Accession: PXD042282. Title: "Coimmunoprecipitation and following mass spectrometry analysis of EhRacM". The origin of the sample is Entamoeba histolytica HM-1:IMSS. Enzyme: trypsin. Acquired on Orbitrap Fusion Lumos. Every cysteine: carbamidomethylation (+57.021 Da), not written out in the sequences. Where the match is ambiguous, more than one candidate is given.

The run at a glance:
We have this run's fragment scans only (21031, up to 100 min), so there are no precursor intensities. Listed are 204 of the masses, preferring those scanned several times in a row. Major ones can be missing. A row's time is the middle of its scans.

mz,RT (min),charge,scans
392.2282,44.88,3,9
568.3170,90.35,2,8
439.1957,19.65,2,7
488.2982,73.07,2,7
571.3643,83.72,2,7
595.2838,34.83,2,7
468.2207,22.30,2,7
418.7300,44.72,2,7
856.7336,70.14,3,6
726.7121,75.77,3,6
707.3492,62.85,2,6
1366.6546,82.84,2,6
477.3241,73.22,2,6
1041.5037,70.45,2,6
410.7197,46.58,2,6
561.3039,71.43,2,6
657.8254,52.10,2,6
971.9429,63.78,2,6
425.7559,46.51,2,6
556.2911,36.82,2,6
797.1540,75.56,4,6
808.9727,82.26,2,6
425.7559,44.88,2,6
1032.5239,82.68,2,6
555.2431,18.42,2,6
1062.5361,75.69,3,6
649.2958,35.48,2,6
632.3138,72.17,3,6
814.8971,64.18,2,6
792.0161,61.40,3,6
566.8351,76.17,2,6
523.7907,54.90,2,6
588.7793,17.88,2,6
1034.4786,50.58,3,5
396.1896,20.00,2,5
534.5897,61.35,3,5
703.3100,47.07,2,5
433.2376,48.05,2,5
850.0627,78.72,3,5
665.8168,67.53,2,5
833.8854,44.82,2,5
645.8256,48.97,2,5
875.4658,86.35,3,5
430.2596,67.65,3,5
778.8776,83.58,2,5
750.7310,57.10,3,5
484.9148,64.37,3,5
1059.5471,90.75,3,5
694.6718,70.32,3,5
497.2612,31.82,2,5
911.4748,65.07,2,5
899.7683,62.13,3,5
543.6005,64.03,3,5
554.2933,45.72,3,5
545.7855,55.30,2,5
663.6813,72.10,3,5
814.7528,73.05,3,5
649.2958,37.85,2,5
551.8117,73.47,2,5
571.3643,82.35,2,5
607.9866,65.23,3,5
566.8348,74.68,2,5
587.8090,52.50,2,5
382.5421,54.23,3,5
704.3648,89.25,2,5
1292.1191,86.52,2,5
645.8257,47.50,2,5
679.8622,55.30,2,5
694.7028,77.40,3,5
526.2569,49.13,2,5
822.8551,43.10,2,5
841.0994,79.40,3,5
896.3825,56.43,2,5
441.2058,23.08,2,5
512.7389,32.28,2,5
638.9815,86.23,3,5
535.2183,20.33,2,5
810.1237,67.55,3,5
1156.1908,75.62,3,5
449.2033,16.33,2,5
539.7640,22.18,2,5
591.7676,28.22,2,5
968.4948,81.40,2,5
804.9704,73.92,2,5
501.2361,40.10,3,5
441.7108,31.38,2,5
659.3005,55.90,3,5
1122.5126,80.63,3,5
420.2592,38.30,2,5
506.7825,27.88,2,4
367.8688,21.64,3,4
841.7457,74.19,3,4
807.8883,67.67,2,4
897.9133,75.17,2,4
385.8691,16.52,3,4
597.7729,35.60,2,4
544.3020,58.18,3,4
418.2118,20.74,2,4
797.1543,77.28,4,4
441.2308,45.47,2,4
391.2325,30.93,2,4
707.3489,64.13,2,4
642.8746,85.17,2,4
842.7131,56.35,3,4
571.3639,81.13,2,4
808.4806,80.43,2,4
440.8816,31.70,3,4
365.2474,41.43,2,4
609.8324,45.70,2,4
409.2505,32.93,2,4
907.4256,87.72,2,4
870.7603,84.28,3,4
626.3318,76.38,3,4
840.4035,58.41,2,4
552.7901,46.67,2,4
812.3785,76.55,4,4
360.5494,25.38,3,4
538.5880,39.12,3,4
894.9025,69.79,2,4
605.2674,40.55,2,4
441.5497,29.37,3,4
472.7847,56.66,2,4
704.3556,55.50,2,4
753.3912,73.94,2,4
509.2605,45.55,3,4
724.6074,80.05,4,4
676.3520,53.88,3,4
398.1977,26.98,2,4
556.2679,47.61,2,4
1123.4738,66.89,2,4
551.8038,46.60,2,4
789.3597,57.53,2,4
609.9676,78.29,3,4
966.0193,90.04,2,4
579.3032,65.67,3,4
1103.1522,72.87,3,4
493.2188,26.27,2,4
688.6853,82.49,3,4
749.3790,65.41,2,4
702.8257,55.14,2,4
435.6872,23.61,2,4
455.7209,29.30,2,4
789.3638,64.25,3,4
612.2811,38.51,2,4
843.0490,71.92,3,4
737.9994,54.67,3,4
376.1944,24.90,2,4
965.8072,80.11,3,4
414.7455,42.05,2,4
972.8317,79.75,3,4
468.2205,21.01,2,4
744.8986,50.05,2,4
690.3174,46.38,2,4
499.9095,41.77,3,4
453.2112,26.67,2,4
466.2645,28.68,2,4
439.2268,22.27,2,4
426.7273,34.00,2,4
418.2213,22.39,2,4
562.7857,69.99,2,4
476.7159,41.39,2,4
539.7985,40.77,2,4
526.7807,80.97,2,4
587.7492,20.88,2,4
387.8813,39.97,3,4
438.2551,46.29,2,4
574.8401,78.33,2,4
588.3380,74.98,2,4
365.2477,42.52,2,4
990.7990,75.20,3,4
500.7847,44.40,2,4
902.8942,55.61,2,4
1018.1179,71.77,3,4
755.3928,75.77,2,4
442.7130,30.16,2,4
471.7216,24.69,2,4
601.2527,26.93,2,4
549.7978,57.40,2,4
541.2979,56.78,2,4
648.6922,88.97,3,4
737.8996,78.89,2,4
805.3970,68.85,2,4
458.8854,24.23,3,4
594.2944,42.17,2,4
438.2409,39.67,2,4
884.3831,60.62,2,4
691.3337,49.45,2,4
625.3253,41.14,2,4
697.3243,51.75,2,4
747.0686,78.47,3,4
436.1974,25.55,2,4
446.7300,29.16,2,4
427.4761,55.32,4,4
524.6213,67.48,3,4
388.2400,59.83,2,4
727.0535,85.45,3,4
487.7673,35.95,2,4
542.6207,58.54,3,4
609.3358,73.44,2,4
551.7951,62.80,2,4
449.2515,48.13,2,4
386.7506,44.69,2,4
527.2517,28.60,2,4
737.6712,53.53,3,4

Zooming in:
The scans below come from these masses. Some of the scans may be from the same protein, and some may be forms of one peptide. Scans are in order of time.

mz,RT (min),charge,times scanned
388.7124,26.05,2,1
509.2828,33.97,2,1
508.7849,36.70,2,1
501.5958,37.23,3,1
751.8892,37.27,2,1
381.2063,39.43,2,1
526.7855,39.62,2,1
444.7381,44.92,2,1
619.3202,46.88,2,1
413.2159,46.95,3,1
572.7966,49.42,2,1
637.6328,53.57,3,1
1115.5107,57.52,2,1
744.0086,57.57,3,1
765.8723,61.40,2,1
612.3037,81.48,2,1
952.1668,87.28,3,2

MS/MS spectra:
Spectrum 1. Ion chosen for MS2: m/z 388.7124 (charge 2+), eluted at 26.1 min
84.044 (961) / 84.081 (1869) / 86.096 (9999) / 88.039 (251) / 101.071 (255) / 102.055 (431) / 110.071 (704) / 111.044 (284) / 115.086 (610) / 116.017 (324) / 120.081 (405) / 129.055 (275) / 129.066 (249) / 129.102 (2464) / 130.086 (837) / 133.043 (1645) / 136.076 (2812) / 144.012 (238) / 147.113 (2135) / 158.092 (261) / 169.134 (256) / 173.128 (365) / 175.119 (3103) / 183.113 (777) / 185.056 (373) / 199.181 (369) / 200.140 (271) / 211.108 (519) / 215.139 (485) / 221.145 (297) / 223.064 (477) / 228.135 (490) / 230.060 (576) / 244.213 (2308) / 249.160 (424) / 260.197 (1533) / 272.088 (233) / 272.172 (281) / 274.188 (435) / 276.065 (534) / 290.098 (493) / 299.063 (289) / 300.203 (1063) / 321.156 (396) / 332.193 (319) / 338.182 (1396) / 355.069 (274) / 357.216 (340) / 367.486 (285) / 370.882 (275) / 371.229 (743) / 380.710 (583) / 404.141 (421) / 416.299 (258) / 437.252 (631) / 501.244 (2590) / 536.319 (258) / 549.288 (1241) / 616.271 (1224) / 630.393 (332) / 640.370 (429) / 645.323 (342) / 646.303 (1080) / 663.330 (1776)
Call: LNSSDLK (prob. 0.98)
From: Tetraspanin family protein (EHI_174220, C4M269)
Peaks accounted for: 84.08 is Imm-K-NH3; 86.10 is Imm-L/I; 88.04 is Imm-D; 129.10 is y1-H2O; 130.09 is y1-NH3; 147.11 is y1; 200.14 is a2; 211.11 is b2-NH3; 228.14 is b2; 260.20 is y2; 272.09 is SSD-H2O internal; 290.10 is SSD internal; 357.22 is y3-H2O; 404.14 is NSSD internal; 549.29 is y5; 645.32 is y6-H2O; 646.30 is y6-NH3; 663.33 is y6

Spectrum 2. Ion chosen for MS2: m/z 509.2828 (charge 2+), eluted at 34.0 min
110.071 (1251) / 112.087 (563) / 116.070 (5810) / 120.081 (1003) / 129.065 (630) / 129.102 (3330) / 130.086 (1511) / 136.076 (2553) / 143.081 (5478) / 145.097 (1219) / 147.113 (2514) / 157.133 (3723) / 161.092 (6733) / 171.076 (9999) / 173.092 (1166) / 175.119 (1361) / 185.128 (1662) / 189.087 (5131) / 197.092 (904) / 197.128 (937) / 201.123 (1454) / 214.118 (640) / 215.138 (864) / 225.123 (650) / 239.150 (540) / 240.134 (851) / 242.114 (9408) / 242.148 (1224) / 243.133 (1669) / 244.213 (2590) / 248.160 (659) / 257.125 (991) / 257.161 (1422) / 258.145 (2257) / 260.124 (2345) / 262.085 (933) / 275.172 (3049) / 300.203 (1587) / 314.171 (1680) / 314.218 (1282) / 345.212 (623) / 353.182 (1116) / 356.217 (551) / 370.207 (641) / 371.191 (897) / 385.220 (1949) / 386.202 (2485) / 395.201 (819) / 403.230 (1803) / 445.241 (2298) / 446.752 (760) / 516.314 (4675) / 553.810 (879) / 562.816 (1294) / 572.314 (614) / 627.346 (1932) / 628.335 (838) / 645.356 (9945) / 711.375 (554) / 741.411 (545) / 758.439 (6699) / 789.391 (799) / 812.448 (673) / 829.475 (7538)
Call: STAIELQQK (prob. 0.99)
From: Filopodin, putative (EHI_080740, C4M9P2)
Peaks accounted for: 129.10 is y1-H2O; 130.09 is y1-NH3; 145.10 is TA-CO internal; 147.11 is y1; 157.13 is AI-CO internal; 161.09 is a2; 171.08 is b2-H2O; 173.09 is TA internal; 185.13 is AI internal; 189.09 is b2; 215.14 is IE-CO internal; 225.12 is IE-H2O internal; 242.11 is b3-H2O; 242.15 is LQ internal; 243.13 is IE internal; 257.13 is QQ internal; 257.16 is y2-H2O; 258.15 is y2-NH3; 260.12 is b3; 275.17 is y2; 314.17 is AIE internal; 353.18 is ELQ-H2O internal; 356.22 is IEL internal; 370.21 is LQQ internal; 371.19 is ELQ internal; 385.22 is y3-H2O; 386.20 is y3-NH3; 403.23 is y3; 516.31 is y4; 627.35 is y5-H2O; 628.34 is y5-NH3; 645.36 is y5; 741.41 is y6-NH3; 758.44 is y6; 812.45 is y7-NH3; 829.48 is y7

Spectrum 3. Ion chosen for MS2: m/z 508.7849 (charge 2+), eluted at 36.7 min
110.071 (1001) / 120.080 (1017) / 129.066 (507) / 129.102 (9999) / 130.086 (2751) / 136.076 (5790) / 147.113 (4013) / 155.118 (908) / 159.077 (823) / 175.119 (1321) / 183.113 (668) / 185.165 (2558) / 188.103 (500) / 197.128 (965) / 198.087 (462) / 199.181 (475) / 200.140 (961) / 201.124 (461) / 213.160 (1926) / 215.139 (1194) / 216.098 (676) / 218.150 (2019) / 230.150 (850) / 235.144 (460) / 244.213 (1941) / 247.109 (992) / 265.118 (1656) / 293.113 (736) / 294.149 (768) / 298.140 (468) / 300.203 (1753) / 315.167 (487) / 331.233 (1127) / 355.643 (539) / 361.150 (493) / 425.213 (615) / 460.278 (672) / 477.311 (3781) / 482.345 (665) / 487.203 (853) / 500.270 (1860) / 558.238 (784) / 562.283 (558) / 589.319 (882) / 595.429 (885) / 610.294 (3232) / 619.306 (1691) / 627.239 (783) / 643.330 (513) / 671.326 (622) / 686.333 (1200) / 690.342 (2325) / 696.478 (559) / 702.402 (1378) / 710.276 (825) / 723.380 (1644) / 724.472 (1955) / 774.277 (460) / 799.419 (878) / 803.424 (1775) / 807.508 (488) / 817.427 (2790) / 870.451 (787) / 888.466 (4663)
Call: KADLEELAK (prob. 0.99)
From: Filopodin, putative (EHI_080740, C4M9P2)
Peaks accounted for: 129.10 is y1-H2O; 130.09 is y1-NH3; 147.11 is y1; 183.11 is b2-NH3; 200.14 is b2; 201.12 is y2-NH3; 218.15 is y2; 298.14 is b3-NH3; 315.17 is b3; 331.23 is y3; 460.28 is y4; 487.20 is DLEE internal; 500.27 is prec-NH3^2+; 589.32 is y5; 686.33 is b6; 702.40 is y6; 799.42 is b7; 817.43 is y7; 870.45 is b8; 888.47 is y8

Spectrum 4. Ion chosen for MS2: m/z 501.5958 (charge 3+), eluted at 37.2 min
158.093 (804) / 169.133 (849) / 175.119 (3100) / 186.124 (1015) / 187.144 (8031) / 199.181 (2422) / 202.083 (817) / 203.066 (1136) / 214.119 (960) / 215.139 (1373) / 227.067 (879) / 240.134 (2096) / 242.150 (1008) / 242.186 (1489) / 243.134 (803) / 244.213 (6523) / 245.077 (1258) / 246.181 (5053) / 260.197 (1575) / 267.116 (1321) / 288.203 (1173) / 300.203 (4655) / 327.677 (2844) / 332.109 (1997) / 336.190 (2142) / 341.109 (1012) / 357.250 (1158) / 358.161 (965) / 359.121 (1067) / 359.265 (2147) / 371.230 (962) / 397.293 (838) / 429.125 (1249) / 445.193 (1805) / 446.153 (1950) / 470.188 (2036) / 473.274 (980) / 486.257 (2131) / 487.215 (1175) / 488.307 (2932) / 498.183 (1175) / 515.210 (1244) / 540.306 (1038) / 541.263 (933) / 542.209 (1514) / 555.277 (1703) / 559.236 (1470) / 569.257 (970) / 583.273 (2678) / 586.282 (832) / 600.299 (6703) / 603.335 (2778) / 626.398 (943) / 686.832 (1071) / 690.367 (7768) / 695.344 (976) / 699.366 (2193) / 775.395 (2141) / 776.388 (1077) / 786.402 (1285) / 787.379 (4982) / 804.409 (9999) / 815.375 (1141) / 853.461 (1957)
Call: IKEDNVNSDELVK (prob. 0.99)
From: Filopodin, putative (EHI_080740, C4M9P2)
Peaks accounted for: 186.12 is NV-CO internal; 202.08 is NS internal; 203.07 is SD internal; 214.12 is NV internal; 215.14 is EL-CO internal; 227.07 is ED-H2O internal; 242.19 is b2; 243.13 is EL internal; 245.08 is ED internal; 246.18 is y2; 332.11 is SDE internal; 341.11 is EDN-H2O internal; 358.16 is DEL internal; 359.12 is EDN internal; 359.27 is y3; 371.23 is b3; 445.19 is SDEL internal; 446.15 is NSDE internal; 486.26 is b4; 487.22 is KEDN internal; 488.31 is y4; 583.27 is b5-NH3; 600.30 is b5; 603.34 is y5; 686.83 is y12-NH3^2+; 690.37 is y6; 695.34 is y12^2+; 699.37 is b6; 786.40 is y7-H2O; 787.38 is y7-NH3; 804.41 is y7

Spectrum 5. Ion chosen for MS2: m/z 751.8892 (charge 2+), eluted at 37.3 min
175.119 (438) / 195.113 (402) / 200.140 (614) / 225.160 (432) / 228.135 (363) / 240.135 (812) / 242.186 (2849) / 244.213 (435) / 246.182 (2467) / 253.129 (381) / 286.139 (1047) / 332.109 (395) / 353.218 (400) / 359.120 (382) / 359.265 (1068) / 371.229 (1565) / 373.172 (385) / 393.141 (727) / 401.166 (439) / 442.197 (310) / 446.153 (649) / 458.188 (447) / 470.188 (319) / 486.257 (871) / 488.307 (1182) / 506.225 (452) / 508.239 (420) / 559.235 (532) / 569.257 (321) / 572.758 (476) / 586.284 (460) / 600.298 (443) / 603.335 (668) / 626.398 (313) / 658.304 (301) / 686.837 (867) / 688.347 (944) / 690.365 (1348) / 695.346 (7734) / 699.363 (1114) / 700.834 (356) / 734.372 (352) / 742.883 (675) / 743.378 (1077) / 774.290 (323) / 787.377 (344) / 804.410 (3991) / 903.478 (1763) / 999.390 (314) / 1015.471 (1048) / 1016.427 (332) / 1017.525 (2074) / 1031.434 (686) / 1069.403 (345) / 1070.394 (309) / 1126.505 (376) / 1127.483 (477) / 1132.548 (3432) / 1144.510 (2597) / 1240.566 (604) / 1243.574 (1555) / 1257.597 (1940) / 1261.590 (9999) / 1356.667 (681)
The same neutral mass as scan 4, in a different charge state and at about the same time. Shared peaks include that scan's b6, y2, y3, y4, y5, y6, y7 and y12^2+.
Call: IKEDNVNSDELVK (prob. 0.99)
From: Filopodin, putative (EHI_080740, C4M9P2)
Peaks accounted for: 225.16 is b2-NH3; 242.19 is b2; 246.18 is y2; 332.11 is SDE internal; 353.22 is b3-H2O; 359.12 is EDN internal; 359.27 is y3; 371.23 is b3; 373.17 is KED internal; 446.15 is NSDE internal; 458.19 is EDNV internal; 486.26 is b4; 488.31 is y4; 508.24 is b9^2+; 572.76 is b10^2+; 600.30 is b5; 603.34 is y5; 686.84 is y12-NH3^2+; 690.37 is y6; 695.35 is y12^2+; 699.36 is b6; 742.88 is prec-H2O^2+; 743.38 is prec-NH3^2+; 787.38 is y7-NH3; 804.41 is y7; 903.48 is y8; 1015.47 is b9; 1017.53 is y9; 1126.51 is b10-H2O; 1127.48 is b10-NH3; 1132.55 is y10; 1144.51 is b10; 1240.57 is b11-NH3; 1243.57 is y11-H2O; 1257.60 is b11; 1261.59 is y11; 1356.67 is b12

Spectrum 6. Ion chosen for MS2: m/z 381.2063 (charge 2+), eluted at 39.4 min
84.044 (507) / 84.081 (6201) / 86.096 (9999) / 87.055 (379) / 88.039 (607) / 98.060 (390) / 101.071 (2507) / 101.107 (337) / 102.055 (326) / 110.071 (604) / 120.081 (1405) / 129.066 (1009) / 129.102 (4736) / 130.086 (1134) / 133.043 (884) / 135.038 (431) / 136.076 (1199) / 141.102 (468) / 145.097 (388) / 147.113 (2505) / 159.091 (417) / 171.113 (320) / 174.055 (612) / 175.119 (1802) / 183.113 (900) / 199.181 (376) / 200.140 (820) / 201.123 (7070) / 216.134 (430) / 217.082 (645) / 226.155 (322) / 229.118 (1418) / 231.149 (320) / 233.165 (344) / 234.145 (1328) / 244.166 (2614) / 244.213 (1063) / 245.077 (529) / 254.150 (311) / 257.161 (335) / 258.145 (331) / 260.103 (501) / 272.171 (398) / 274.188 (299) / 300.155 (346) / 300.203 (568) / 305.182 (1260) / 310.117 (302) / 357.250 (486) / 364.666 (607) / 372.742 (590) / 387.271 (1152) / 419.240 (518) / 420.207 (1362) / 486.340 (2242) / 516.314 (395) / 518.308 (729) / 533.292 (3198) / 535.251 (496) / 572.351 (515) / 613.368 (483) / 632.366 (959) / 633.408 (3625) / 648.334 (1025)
Call: DLLDASK (prob. 0.90)
From: Filopodin, putative (EHI_080740, C4M9P2)
Peaks accounted for: 84.08 is Imm-K-NH3; 86.10 is Imm-L/I; 88.04 is a1; 101.11 is Imm-K; 129.10 is y1-H2O; 130.09 is y1-NH3; 147.11 is y1; 201.12 is a2; 216.13 is y2-H2O; 229.12 is b2; 234.15 is y2; 258.15 is y5-H2O^2+; 300.16 is LDA internal; 305.18 is y3; 420.21 is y4; 533.29 is y5

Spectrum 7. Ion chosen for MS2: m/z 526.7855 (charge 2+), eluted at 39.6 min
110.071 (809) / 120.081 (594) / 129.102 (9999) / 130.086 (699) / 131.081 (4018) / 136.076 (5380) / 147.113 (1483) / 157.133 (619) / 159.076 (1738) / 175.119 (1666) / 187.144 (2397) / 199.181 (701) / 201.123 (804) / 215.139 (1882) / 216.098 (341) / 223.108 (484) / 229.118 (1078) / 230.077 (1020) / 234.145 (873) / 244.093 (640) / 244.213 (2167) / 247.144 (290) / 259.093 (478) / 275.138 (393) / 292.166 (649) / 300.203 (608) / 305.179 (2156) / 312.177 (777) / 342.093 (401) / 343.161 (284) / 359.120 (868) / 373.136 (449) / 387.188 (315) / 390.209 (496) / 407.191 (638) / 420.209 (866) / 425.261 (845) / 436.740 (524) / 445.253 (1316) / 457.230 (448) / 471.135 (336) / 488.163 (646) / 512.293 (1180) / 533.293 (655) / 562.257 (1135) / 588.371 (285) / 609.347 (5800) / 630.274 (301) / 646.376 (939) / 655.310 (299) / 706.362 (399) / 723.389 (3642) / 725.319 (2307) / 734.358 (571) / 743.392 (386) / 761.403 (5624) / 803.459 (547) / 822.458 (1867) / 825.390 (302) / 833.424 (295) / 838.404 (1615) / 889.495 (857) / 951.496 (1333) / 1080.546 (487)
Relative to scan 6, the neutral mass is about 291.16 Da heavier. Recurring here: scan 6's y1, y2, y3, y4 and y5.
Call: YKDLLDASK (prob. 0.99)
From: Filopodin, putative (EHI_080740, C4M9P2)
Peaks accounted for: 129.10 is y1-H2O; 130.09 is y1-NH3; 136.08 is Imm-Y; 147.11 is y1; 234.15 is y2; 275.14 is b2-NH3; 292.17 is b2; 305.18 is y3; 407.19 is b3; 420.21 is y4; 436.74 is y8-NH3^2+; 445.25 is y8^2+; 457.23 is DLLD internal; 533.29 is y5; 646.38 is y6; 743.39 is y7-H2O; 761.40 is y7; 889.50 is y8
Probably co-isolated: SAIDNEEVNPSLHR [z=3] - 159.08 is b2; 175.12 is y1; 312.18 is y2; 387.19 is b4; 425.26 is y3; 512.29 is y4; 609.35 is y5; 630.27 is b6; 723.39 is y6; 822.46 is y7; 951.50 is y8; 1080.55 is y9

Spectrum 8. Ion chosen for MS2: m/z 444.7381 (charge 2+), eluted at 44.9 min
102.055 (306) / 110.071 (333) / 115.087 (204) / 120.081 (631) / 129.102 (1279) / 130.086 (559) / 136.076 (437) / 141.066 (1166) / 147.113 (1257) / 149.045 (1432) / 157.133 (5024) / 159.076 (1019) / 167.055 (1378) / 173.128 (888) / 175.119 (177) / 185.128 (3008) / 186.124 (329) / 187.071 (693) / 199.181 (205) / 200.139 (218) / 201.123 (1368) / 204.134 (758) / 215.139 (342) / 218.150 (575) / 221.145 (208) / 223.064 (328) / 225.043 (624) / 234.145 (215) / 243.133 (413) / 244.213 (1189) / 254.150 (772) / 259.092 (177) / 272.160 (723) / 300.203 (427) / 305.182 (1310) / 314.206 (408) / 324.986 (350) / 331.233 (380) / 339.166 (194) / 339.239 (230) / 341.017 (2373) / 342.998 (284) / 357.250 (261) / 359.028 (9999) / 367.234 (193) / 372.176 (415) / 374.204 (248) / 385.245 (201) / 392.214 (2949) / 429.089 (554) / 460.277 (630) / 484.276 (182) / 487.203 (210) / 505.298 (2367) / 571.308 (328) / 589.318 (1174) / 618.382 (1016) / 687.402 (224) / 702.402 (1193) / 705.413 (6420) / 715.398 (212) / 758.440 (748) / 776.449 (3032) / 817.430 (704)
Relative to scan 3, the neutral mass is about 128.09 Da lighter. Recurring here: scan 3's y1, y2, y3, y4, y5, y6 and y7. Shifted by that mass: scan 3's b3 to 187.07 (b2 here).
Call: ADLEELAK (prob. 0.99)
From: Filopodin, putative (EHI_080740, C4M9P2)
Peaks accounted for: 102.06 is Imm-E; 129.10 is y1-H2O; 130.09 is y1-NH3; 147.11 is y1; 159.08 is a2; 187.07 is b2; 200.14 is y2-H2O; 201.12 is y2-NH3; 218.15 is y2; 272.16 is a3; 314.21 is y3-NH3; 331.23 is y3; 460.28 is y4; 571.31 is y5-H2O; 589.32 is y5; 702.40 is y6; 817.43 is y7
Probably co-isolated: LASLISTGK [z=2] - 185.13 is b2; 204.13 is y2; 305.18 is y3; 385.25 is b4; 392.21 is y4; 505.30 is y5; 618.38 is y6; 705.41 is y7; 776.45 is y8

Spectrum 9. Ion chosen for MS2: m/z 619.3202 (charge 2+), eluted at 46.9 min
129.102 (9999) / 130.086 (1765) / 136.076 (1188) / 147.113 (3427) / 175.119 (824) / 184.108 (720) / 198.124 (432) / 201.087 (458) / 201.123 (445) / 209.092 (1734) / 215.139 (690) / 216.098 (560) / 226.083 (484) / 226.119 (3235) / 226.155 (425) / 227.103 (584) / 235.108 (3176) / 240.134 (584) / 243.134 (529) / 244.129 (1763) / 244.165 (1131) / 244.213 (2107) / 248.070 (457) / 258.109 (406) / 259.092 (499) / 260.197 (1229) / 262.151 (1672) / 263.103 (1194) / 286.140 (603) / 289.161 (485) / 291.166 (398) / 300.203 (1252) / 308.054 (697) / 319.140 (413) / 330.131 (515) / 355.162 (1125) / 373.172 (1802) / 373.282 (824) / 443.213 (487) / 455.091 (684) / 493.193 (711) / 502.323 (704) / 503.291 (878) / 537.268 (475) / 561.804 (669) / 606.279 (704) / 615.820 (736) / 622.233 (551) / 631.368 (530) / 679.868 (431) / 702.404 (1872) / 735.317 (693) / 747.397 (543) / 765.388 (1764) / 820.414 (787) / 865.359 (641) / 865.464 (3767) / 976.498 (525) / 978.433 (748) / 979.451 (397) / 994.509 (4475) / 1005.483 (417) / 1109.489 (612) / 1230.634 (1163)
Call: DKEYAEELIK (prob. 0.99)
From: Filopodin, putative (EHI_080740, C4M9P2)
Peaks accounted for: 129.10 is y1-H2O; 130.09 is y1-NH3; 136.08 is Imm-Y; 147.11 is y1; 201.09 is AE internal; 215.14 is EL-CO internal; 226.12 is b2-H2O; 227.10 is b2-NH3; 235.11 is YA internal; 243.13 is EL internal; 244.13 is b2; 259.09 is EE internal; 260.20 is y2; 330.13 is AEE internal; 355.16 is b3-H2O; 373.17 is b3; 373.28 is y3; 443.21 is AEEL internal; 493.19 is EYAE internal; 502.32 is y4; 561.80 is y9^2+; 631.37 is y5; 702.40 is y6; 865.36 is b7; 865.46 is y7; 976.50 is y8-H2O; 978.43 is b8; 994.51 is y8

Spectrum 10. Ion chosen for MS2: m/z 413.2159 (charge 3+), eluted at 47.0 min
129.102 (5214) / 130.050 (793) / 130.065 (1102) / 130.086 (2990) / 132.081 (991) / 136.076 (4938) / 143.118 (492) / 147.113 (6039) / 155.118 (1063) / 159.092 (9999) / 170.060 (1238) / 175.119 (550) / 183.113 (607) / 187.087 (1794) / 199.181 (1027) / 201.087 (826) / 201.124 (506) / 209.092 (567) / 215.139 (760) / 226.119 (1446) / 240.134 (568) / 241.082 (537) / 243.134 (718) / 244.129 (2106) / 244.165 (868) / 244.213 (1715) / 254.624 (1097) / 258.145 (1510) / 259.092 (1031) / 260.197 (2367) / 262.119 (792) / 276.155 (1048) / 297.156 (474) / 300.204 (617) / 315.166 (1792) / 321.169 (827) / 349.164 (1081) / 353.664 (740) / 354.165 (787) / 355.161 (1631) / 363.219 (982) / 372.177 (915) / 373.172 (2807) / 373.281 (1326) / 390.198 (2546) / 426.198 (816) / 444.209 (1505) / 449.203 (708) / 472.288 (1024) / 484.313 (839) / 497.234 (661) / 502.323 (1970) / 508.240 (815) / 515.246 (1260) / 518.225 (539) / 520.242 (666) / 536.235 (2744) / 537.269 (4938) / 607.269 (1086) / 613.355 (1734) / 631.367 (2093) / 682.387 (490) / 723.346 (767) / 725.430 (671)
The same neutral mass as scan 9, in a different charge state and at about the same time. Recurring here: scan 9's b2, b3, y1, y2, y3, y4 and y5.
Call: DKEYAEELIK (prob. 0.99)
From: Filopodin, putative (EHI_080740, C4M9P2)
Peaks accounted for: 129.10 is y1-H2O; 130.09 is y1-NH3; 136.08 is Imm-Y; 147.11 is y1; 187.09 is b3^2+; 201.09 is AE internal; 215.14 is EL-CO internal; 226.12 is b2-H2O; 240.13 is KE-H2O internal; 241.08 is EE-H2O internal; 243.13 is EL internal; 244.13 is b2; 258.15 is KE internal; 259.09 is EE internal; 260.20 is y2; 354.17 is EEL-H2O internal; 355.16 is b3-H2O; 372.18 is EEL internal; 373.17 is b3; 373.28 is y3; 484.31 is y4-H2O; 502.32 is y4; 508.24 is a4; 518.23 is b4-H2O; 536.24 is b4; 607.27 is b5; 613.36 is y5-H2O; 631.37 is y5

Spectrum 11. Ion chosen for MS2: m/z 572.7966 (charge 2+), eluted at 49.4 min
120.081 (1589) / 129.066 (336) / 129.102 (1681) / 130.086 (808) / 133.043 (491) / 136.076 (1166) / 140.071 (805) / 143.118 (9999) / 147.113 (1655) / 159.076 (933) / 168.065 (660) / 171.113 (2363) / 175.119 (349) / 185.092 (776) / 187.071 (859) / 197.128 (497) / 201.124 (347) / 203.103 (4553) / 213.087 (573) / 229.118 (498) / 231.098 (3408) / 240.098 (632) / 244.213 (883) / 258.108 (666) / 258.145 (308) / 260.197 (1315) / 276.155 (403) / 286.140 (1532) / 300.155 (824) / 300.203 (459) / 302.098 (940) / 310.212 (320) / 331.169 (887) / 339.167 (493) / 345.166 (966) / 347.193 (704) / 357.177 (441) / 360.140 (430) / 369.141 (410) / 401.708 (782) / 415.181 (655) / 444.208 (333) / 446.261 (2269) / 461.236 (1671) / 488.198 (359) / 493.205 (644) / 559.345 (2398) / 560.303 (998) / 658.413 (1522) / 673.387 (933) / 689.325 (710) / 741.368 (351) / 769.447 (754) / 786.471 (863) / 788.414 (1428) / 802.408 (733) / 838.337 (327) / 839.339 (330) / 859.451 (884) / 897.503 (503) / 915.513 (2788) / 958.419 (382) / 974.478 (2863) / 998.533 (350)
Call: GIDADLVNAEK (prob. 0.99)
From: Filopodin, putative (EHI_080740, C4M9P2)
Peaks accounted for: 129.10 is y1-H2O; 130.09 is y1-NH3; 143.12 is a2; 147.11 is y1; 171.11 is b2; 258.15 is a3; 276.16 is y2; 286.14 is b3; 300.16 is IDA internal; 302.10 is DAD internal; 339.17 is b4-H2O; 347.19 is y3; 357.18 is b4; 415.18 is IDAD internal; 444.21 is y4-NH3; 461.24 is y4; 560.30 is y5; 673.39 is y6; 788.41 is y7; 859.45 is y8; 974.48 is y9

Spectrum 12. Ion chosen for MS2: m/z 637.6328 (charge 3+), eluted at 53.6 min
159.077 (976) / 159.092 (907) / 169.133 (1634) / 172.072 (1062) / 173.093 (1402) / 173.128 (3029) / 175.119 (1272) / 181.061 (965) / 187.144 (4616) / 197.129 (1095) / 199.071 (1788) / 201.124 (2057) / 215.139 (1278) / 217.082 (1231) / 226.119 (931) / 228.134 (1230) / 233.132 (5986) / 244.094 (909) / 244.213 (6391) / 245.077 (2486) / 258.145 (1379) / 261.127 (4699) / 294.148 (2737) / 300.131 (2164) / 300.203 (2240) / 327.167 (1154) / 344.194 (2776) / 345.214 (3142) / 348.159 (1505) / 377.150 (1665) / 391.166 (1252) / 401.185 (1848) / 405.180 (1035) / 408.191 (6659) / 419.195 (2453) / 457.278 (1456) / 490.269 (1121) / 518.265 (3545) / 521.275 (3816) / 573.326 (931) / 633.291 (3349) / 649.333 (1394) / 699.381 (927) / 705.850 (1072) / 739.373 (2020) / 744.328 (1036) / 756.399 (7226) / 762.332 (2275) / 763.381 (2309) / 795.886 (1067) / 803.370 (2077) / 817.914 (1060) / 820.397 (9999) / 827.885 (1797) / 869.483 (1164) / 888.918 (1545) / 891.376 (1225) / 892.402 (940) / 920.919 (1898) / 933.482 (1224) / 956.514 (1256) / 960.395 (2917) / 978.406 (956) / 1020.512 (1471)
Call: M[Oxidation]LSAVDEESIGNQINM[Oxidation]K (prob. 0.99)
From: Filopodin, putative (EHI_080740, C4M9P2)
Peaks accounted for: 159.08 is SA internal; 172.07 is GN internal; 173.13 is LS-CO internal; 197.13 is b2-CH4SO; 199.07 is ES-H2O internal; 201.12 is LS internal; 217.08 is ES internal; 228.13 is IN internal; 233.13 is a2; 245.08 is DE internal; 258.15 is SAV internal; 261.13 is b2; 294.15 is y2; 300.13 is GNQ internal; 344.19 is y3-CH4SO; 348.16 is b3; 391.17 is y3-NH3; 401.19 is b4-H2O; 408.19 is y3; 419.20 is b4; 457.28 is y4-CH4SO; 490.27 is a5; 518.27 is b5; 521.28 is y4; 633.29 is b6; 649.33 is y5; 699.38 is y6-CH4SO; 744.33 is b7-H2O; 756.40 is y7-CH4SO; 762.33 is b7; 763.38 is y6; 803.37 is y7-NH3; 820.40 is y7; 869.48 is y8-CH4SO; 891.38 is b8; 933.48 is y8; 956.51 is y9-CH4SO; 960.40 is b9-H2O; 978.41 is b9; 1020.51 is y9

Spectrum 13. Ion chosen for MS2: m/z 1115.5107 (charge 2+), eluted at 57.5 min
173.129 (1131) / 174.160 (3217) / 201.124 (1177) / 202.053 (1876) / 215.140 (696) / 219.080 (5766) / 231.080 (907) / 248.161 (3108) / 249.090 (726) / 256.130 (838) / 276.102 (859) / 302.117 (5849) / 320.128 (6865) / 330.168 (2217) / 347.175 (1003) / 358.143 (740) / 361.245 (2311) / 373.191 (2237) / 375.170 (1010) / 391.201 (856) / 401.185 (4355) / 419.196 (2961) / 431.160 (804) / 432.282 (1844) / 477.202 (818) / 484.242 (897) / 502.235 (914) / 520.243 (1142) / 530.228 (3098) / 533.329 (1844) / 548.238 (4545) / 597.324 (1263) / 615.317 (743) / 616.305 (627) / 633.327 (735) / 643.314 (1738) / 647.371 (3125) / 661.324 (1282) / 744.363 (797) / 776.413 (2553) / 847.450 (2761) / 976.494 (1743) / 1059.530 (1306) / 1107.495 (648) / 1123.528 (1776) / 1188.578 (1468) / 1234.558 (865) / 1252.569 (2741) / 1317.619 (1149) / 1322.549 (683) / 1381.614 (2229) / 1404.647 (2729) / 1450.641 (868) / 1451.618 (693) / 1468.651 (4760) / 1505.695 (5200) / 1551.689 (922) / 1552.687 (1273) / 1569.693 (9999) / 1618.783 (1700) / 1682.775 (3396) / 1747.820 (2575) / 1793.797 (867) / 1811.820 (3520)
Call: AM[Oxidation]TVEITSEEM[Oxidation]EAENTALTK (prob. 0.99)
From: Filopodin, putative (EHI_080740, C4M9P2)
Peaks accounted for: 173.13 is TV-CO internal; 201.12 is TV internal; 215.14 is IT internal; 219.08 is b2; 231.08 is M[Oxidation]T-H2O internal; 248.16 is y2; 249.09 is M[Oxidation]T internal; 256.13 is b3-CH4SO; 302.12 is b3-H2O; 320.13 is b3; 330.17 is TVE internal; 361.25 is y3; 391.20 is a4; 401.19 is b4-H2O; 419.20 is b4; 432.28 is y4; 477.20 is M[Oxidation]TVE internal; 484.24 is b5-CH4SO; 520.24 is a5; 530.23 is b5-H2O; 533.33 is y5; 548.24 is b5; 597.32 is b6-CH4SO; 633.33 is a6; 643.31 is b6-H2O; 647.37 is y6; 661.32 is b6; 744.36 is b7-H2O; 776.41 is y7; 847.45 is y8; 976.49 is y9; 1059.53 is y10-CH4SO; 1107.50 is b10; 1123.53 is y10; 1188.58 is y11-CH4SO; 1234.56 is y11-H2O; 1252.57 is y11; 1317.62 is y12-CH4SO; 1381.61 is y12; 1404.65 is y13-CH4SO; 1450.64 is y13-H2O; 1451.62 is y13-NH3; 1468.65 is y13; 1505.70 is y14-CH4SO; 1551.69 is y14-H2O; 1552.69 is y14-H2O M+1; 1569.69 is y14; 1618.78 is y15-CH4SO; 1682.78 is y15; 1747.82 is y16-CH4SO; 1793.80 is y16-H2O; 1811.82 is y16

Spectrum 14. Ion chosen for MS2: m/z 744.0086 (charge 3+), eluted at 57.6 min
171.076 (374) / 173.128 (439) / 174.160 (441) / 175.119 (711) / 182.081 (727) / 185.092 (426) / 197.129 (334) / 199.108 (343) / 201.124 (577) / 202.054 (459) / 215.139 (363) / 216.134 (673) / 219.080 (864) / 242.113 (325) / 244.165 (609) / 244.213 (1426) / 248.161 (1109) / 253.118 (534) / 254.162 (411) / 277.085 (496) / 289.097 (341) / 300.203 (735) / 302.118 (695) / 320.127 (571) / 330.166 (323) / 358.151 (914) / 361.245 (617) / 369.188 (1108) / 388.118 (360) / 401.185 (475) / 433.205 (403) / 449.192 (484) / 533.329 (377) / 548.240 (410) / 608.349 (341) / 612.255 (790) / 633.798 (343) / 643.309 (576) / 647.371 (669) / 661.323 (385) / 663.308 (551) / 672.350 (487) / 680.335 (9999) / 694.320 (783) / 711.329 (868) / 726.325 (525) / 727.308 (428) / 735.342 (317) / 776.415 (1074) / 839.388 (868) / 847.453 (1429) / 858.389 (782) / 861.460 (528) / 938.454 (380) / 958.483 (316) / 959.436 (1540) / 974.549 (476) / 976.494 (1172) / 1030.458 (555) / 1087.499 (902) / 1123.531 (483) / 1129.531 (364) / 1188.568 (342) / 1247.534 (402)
Same neutral mass as scan 13, at another charge and at about the same time. The peaks in common include scan 13's y2, y3, y5, y6, y7, y8, y9 and y10.
Call: AM[Oxidation]TVEITSEEM[Oxidation]EAENTALTK (prob. 0.99)
From: Filopodin, putative (EHI_080740, C4M9P2)
Peaks accounted for: 219.08 is b2; 248.16 is y2; 302.12 is b3-H2O; 320.13 is b3; 330.17 is TVE internal; 361.25 is y3; 401.19 is b4-H2O; 533.33 is y5; 548.24 is b5; 643.31 is b6-H2O; 647.37 is y6; 661.32 is b6; 776.42 is y7; 847.45 is y8; 958.48 is y9-H2O; 976.49 is y9; 1123.53 is y10; 1188.57 is y11-CH4SO

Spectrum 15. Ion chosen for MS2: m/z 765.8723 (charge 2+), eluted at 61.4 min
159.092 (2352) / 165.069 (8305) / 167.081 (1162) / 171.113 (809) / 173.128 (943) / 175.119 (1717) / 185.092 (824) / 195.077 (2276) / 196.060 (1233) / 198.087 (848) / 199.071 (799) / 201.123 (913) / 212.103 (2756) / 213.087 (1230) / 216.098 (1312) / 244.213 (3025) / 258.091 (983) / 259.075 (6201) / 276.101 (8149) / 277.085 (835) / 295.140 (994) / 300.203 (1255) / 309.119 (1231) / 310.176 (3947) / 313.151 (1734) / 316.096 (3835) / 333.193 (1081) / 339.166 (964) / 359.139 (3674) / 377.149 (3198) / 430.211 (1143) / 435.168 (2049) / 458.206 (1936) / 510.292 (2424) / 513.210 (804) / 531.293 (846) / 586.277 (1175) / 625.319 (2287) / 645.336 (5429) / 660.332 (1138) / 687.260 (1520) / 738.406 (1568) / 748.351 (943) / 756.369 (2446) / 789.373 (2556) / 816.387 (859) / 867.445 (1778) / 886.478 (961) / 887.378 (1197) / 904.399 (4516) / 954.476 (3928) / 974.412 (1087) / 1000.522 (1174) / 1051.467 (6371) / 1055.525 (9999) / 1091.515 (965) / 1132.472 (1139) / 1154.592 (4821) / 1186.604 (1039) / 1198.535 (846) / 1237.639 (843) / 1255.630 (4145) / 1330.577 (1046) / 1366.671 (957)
Call: M[Oxidation]QTVTSEIDSIYK (prob. 0.99)
From: Filopodin, putative (EHI_080740, C4M9P2)
Peaks accounted for: 173.13 is TV-CO internal; 201.12 is TV internal; 212.10 is b2-CH4SO; 258.09 is b2-H2O; 259.08 is b2-NH3; 276.10 is b2; 310.18 is y2; 313.15 is b3-CH4SO; 359.14 is b3-H2O; 377.15 is b3; 458.21 is b4-H2O; 510.29 is y4; 625.32 is y5; 738.41 is y6; 867.45 is y7; 954.48 is y8; 1055.53 is y9; 1154.59 is y10; 1237.64 is y11-H2O; 1255.63 is y11; 1366.67 is y12-NH3
Probably co-isolated: EM[Oxidation]GFFDEEENLR [z=2] - 175.12 is y1; 277.09 is b2; 660.33 is y5; 789.37 is y6; 904.40 is y7; 1051.47 is y8; 1198.54 is y9

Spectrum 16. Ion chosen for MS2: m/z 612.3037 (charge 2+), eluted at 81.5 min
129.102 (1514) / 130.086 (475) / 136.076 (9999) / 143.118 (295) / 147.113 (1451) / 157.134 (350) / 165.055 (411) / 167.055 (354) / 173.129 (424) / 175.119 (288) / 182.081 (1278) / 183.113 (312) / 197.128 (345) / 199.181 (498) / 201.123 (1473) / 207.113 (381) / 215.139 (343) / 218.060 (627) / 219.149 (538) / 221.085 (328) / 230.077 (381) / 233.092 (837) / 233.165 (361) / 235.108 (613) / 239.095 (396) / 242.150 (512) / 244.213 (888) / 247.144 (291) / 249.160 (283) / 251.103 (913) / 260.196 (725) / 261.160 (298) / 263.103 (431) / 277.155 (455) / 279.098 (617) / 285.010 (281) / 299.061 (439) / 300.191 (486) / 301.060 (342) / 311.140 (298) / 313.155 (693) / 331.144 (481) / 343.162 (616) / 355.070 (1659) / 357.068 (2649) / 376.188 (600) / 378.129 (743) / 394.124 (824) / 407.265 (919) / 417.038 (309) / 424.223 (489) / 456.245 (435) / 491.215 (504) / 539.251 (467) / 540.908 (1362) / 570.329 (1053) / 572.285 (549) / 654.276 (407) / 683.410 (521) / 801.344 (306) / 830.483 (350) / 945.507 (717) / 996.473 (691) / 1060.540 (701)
Call: YDDFLYFIK (prob. 0.99)
From: BTB domain-containing protein (EHI_142870, C4M6D4)
Peaks accounted for: 129.10 is y1-H2O; 130.09 is y1-NH3; 136.08 is Imm-Y; 147.11 is y1; 233.17 is FL-CO internal; 235.11 is DF-CO internal; 251.10 is a2; 260.20 is y2; 261.16 is FL internal; 263.10 is DF internal; 277.16 is y4-NH3^2+; 279.10 is b2; 311.14 is YF internal; 376.19 is DFL internal; 378.13 is DDF internal; 394.12 is b3; 407.27 is y3; 424.22 is FLY internal; 491.22 is DDFL internal; 539.25 is DFLY internal; 570.33 is y4; 654.28 is b5; 683.41 is y5; 830.48 is y6; 945.51 is y7; 1060.54 is y8

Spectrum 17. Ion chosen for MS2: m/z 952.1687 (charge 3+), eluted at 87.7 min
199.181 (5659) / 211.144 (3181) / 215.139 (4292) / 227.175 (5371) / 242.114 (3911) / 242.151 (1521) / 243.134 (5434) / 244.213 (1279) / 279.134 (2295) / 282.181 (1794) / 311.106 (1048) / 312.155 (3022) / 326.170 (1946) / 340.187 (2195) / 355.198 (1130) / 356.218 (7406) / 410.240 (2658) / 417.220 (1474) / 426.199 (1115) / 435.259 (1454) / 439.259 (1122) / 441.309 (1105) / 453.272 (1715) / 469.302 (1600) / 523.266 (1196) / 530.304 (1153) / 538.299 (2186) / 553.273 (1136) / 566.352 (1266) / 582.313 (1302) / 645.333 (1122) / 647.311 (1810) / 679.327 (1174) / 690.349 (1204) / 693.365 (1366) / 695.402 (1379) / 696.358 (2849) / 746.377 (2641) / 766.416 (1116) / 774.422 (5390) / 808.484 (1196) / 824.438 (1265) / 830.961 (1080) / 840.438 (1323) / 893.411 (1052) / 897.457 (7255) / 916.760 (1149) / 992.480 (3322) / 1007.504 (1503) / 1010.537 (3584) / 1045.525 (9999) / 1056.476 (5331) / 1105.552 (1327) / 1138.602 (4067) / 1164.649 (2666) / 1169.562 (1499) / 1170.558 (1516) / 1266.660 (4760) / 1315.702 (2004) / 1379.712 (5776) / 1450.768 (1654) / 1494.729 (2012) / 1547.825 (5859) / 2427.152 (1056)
Call: LIELPIELENPVDPLIYM[Oxidation]TNQQQK (prob. 0.99)
From: BTB domain-containing protein (EHI_142870, C4M6D4)
Peaks accounted for: 199.18 is a2; 227.18 is b2; 312.16 is PVD internal; 326.17 is DPL internal; 340.19 is ELP internal; 356.22 is b3; 426.20 is NPVD internal; 441.31 is a4; 453.27 is IELP internal; 469.30 is b4; 566.35 is b5; 582.31 is PIELE internal; 645.33 is y5; 690.35 is y11^2+; 696.36 is PIELEN internal; 746.38 is y6; 808.48 is b7; 893.41 is y7; 992.48 is y8-CH4SO; 1056.48 is y8; 1164.65 is b10; 1169.56 is y9; 1170.56 is y9 M+1; 1315.70 is y11-CH4SO; 1379.71 is y11; 1494.73 is y12

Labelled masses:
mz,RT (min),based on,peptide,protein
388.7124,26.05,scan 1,LNSSDLK,Tetraspanin family protein (C4M269)
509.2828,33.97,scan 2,STAIELQQK,"Filopodin, putative (C4M9P2)"
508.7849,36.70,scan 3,KADLEELAK,"Filopodin, putative (C4M9P2)"
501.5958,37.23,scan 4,IKEDNVNSDELVK,"Filopodin, putative (C4M9P2)"
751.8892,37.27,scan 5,IKEDNVNSDELVK,"Filopodin, putative (C4M9P2)"
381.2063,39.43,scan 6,DLLDASK,"Filopodin, putative (C4M9P2)"
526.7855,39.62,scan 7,YKDLLDASK,"Filopodin, putative (C4M9P2)"
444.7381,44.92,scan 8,ADLEELAK,"Filopodin, putative (C4M9P2)"
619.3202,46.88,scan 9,DKEYAEELIK,"Filopodin, putative (C4M9P2)"
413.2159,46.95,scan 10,DKEYAEELIK,"Filopodin, putative (C4M9P2)"
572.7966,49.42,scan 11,GIDADLVNAEK,"Filopodin, putative (C4M9P2)"
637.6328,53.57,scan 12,M[Oxidation]LSAVDEESIGNQINM[Oxidation]K,"Filopodin, putative (C4M9P2)"
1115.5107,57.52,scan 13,AM[Oxidation]TVEITSEEM[Oxidation]EAENTALTK,"Filopodin, putative (C4M9P2)"
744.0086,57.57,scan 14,AM[Oxidation]TVEITSEEM[Oxidation]EAENTALTK,"Filopodin, putative (C4M9P2)"
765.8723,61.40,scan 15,M[Oxidation]QTVTSEIDSIYK,"Filopodin, putative (C4M9P2)"
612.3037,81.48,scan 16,YDDFLYFIK,BTB domain-containing protein (C4M6D4)
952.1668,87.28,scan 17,LIELPIELENPVDPLIYM[Oxidation]TNQQQK,BTB domain-containing protein (C4M6D4)

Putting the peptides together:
- Scans 2, 3, 4, 5, 6, 7, 8, 9, 10, 11, 12, 13, 14 and 15: 11 peptides of Filopodin, putative (EHI_080740, C4M9P2). These scans cover residues 1045-1072, 1091-1123, 1191-1200, 1207-1228, 1257-1265 and 1344-1352 of its 1356 residues.
- Scans 16 and 17: 2 peptides of BTB domain-containing protein (EHI_142870, C4M6D4). These scans cover residues 191-214 and 297-305 of its 712 residues.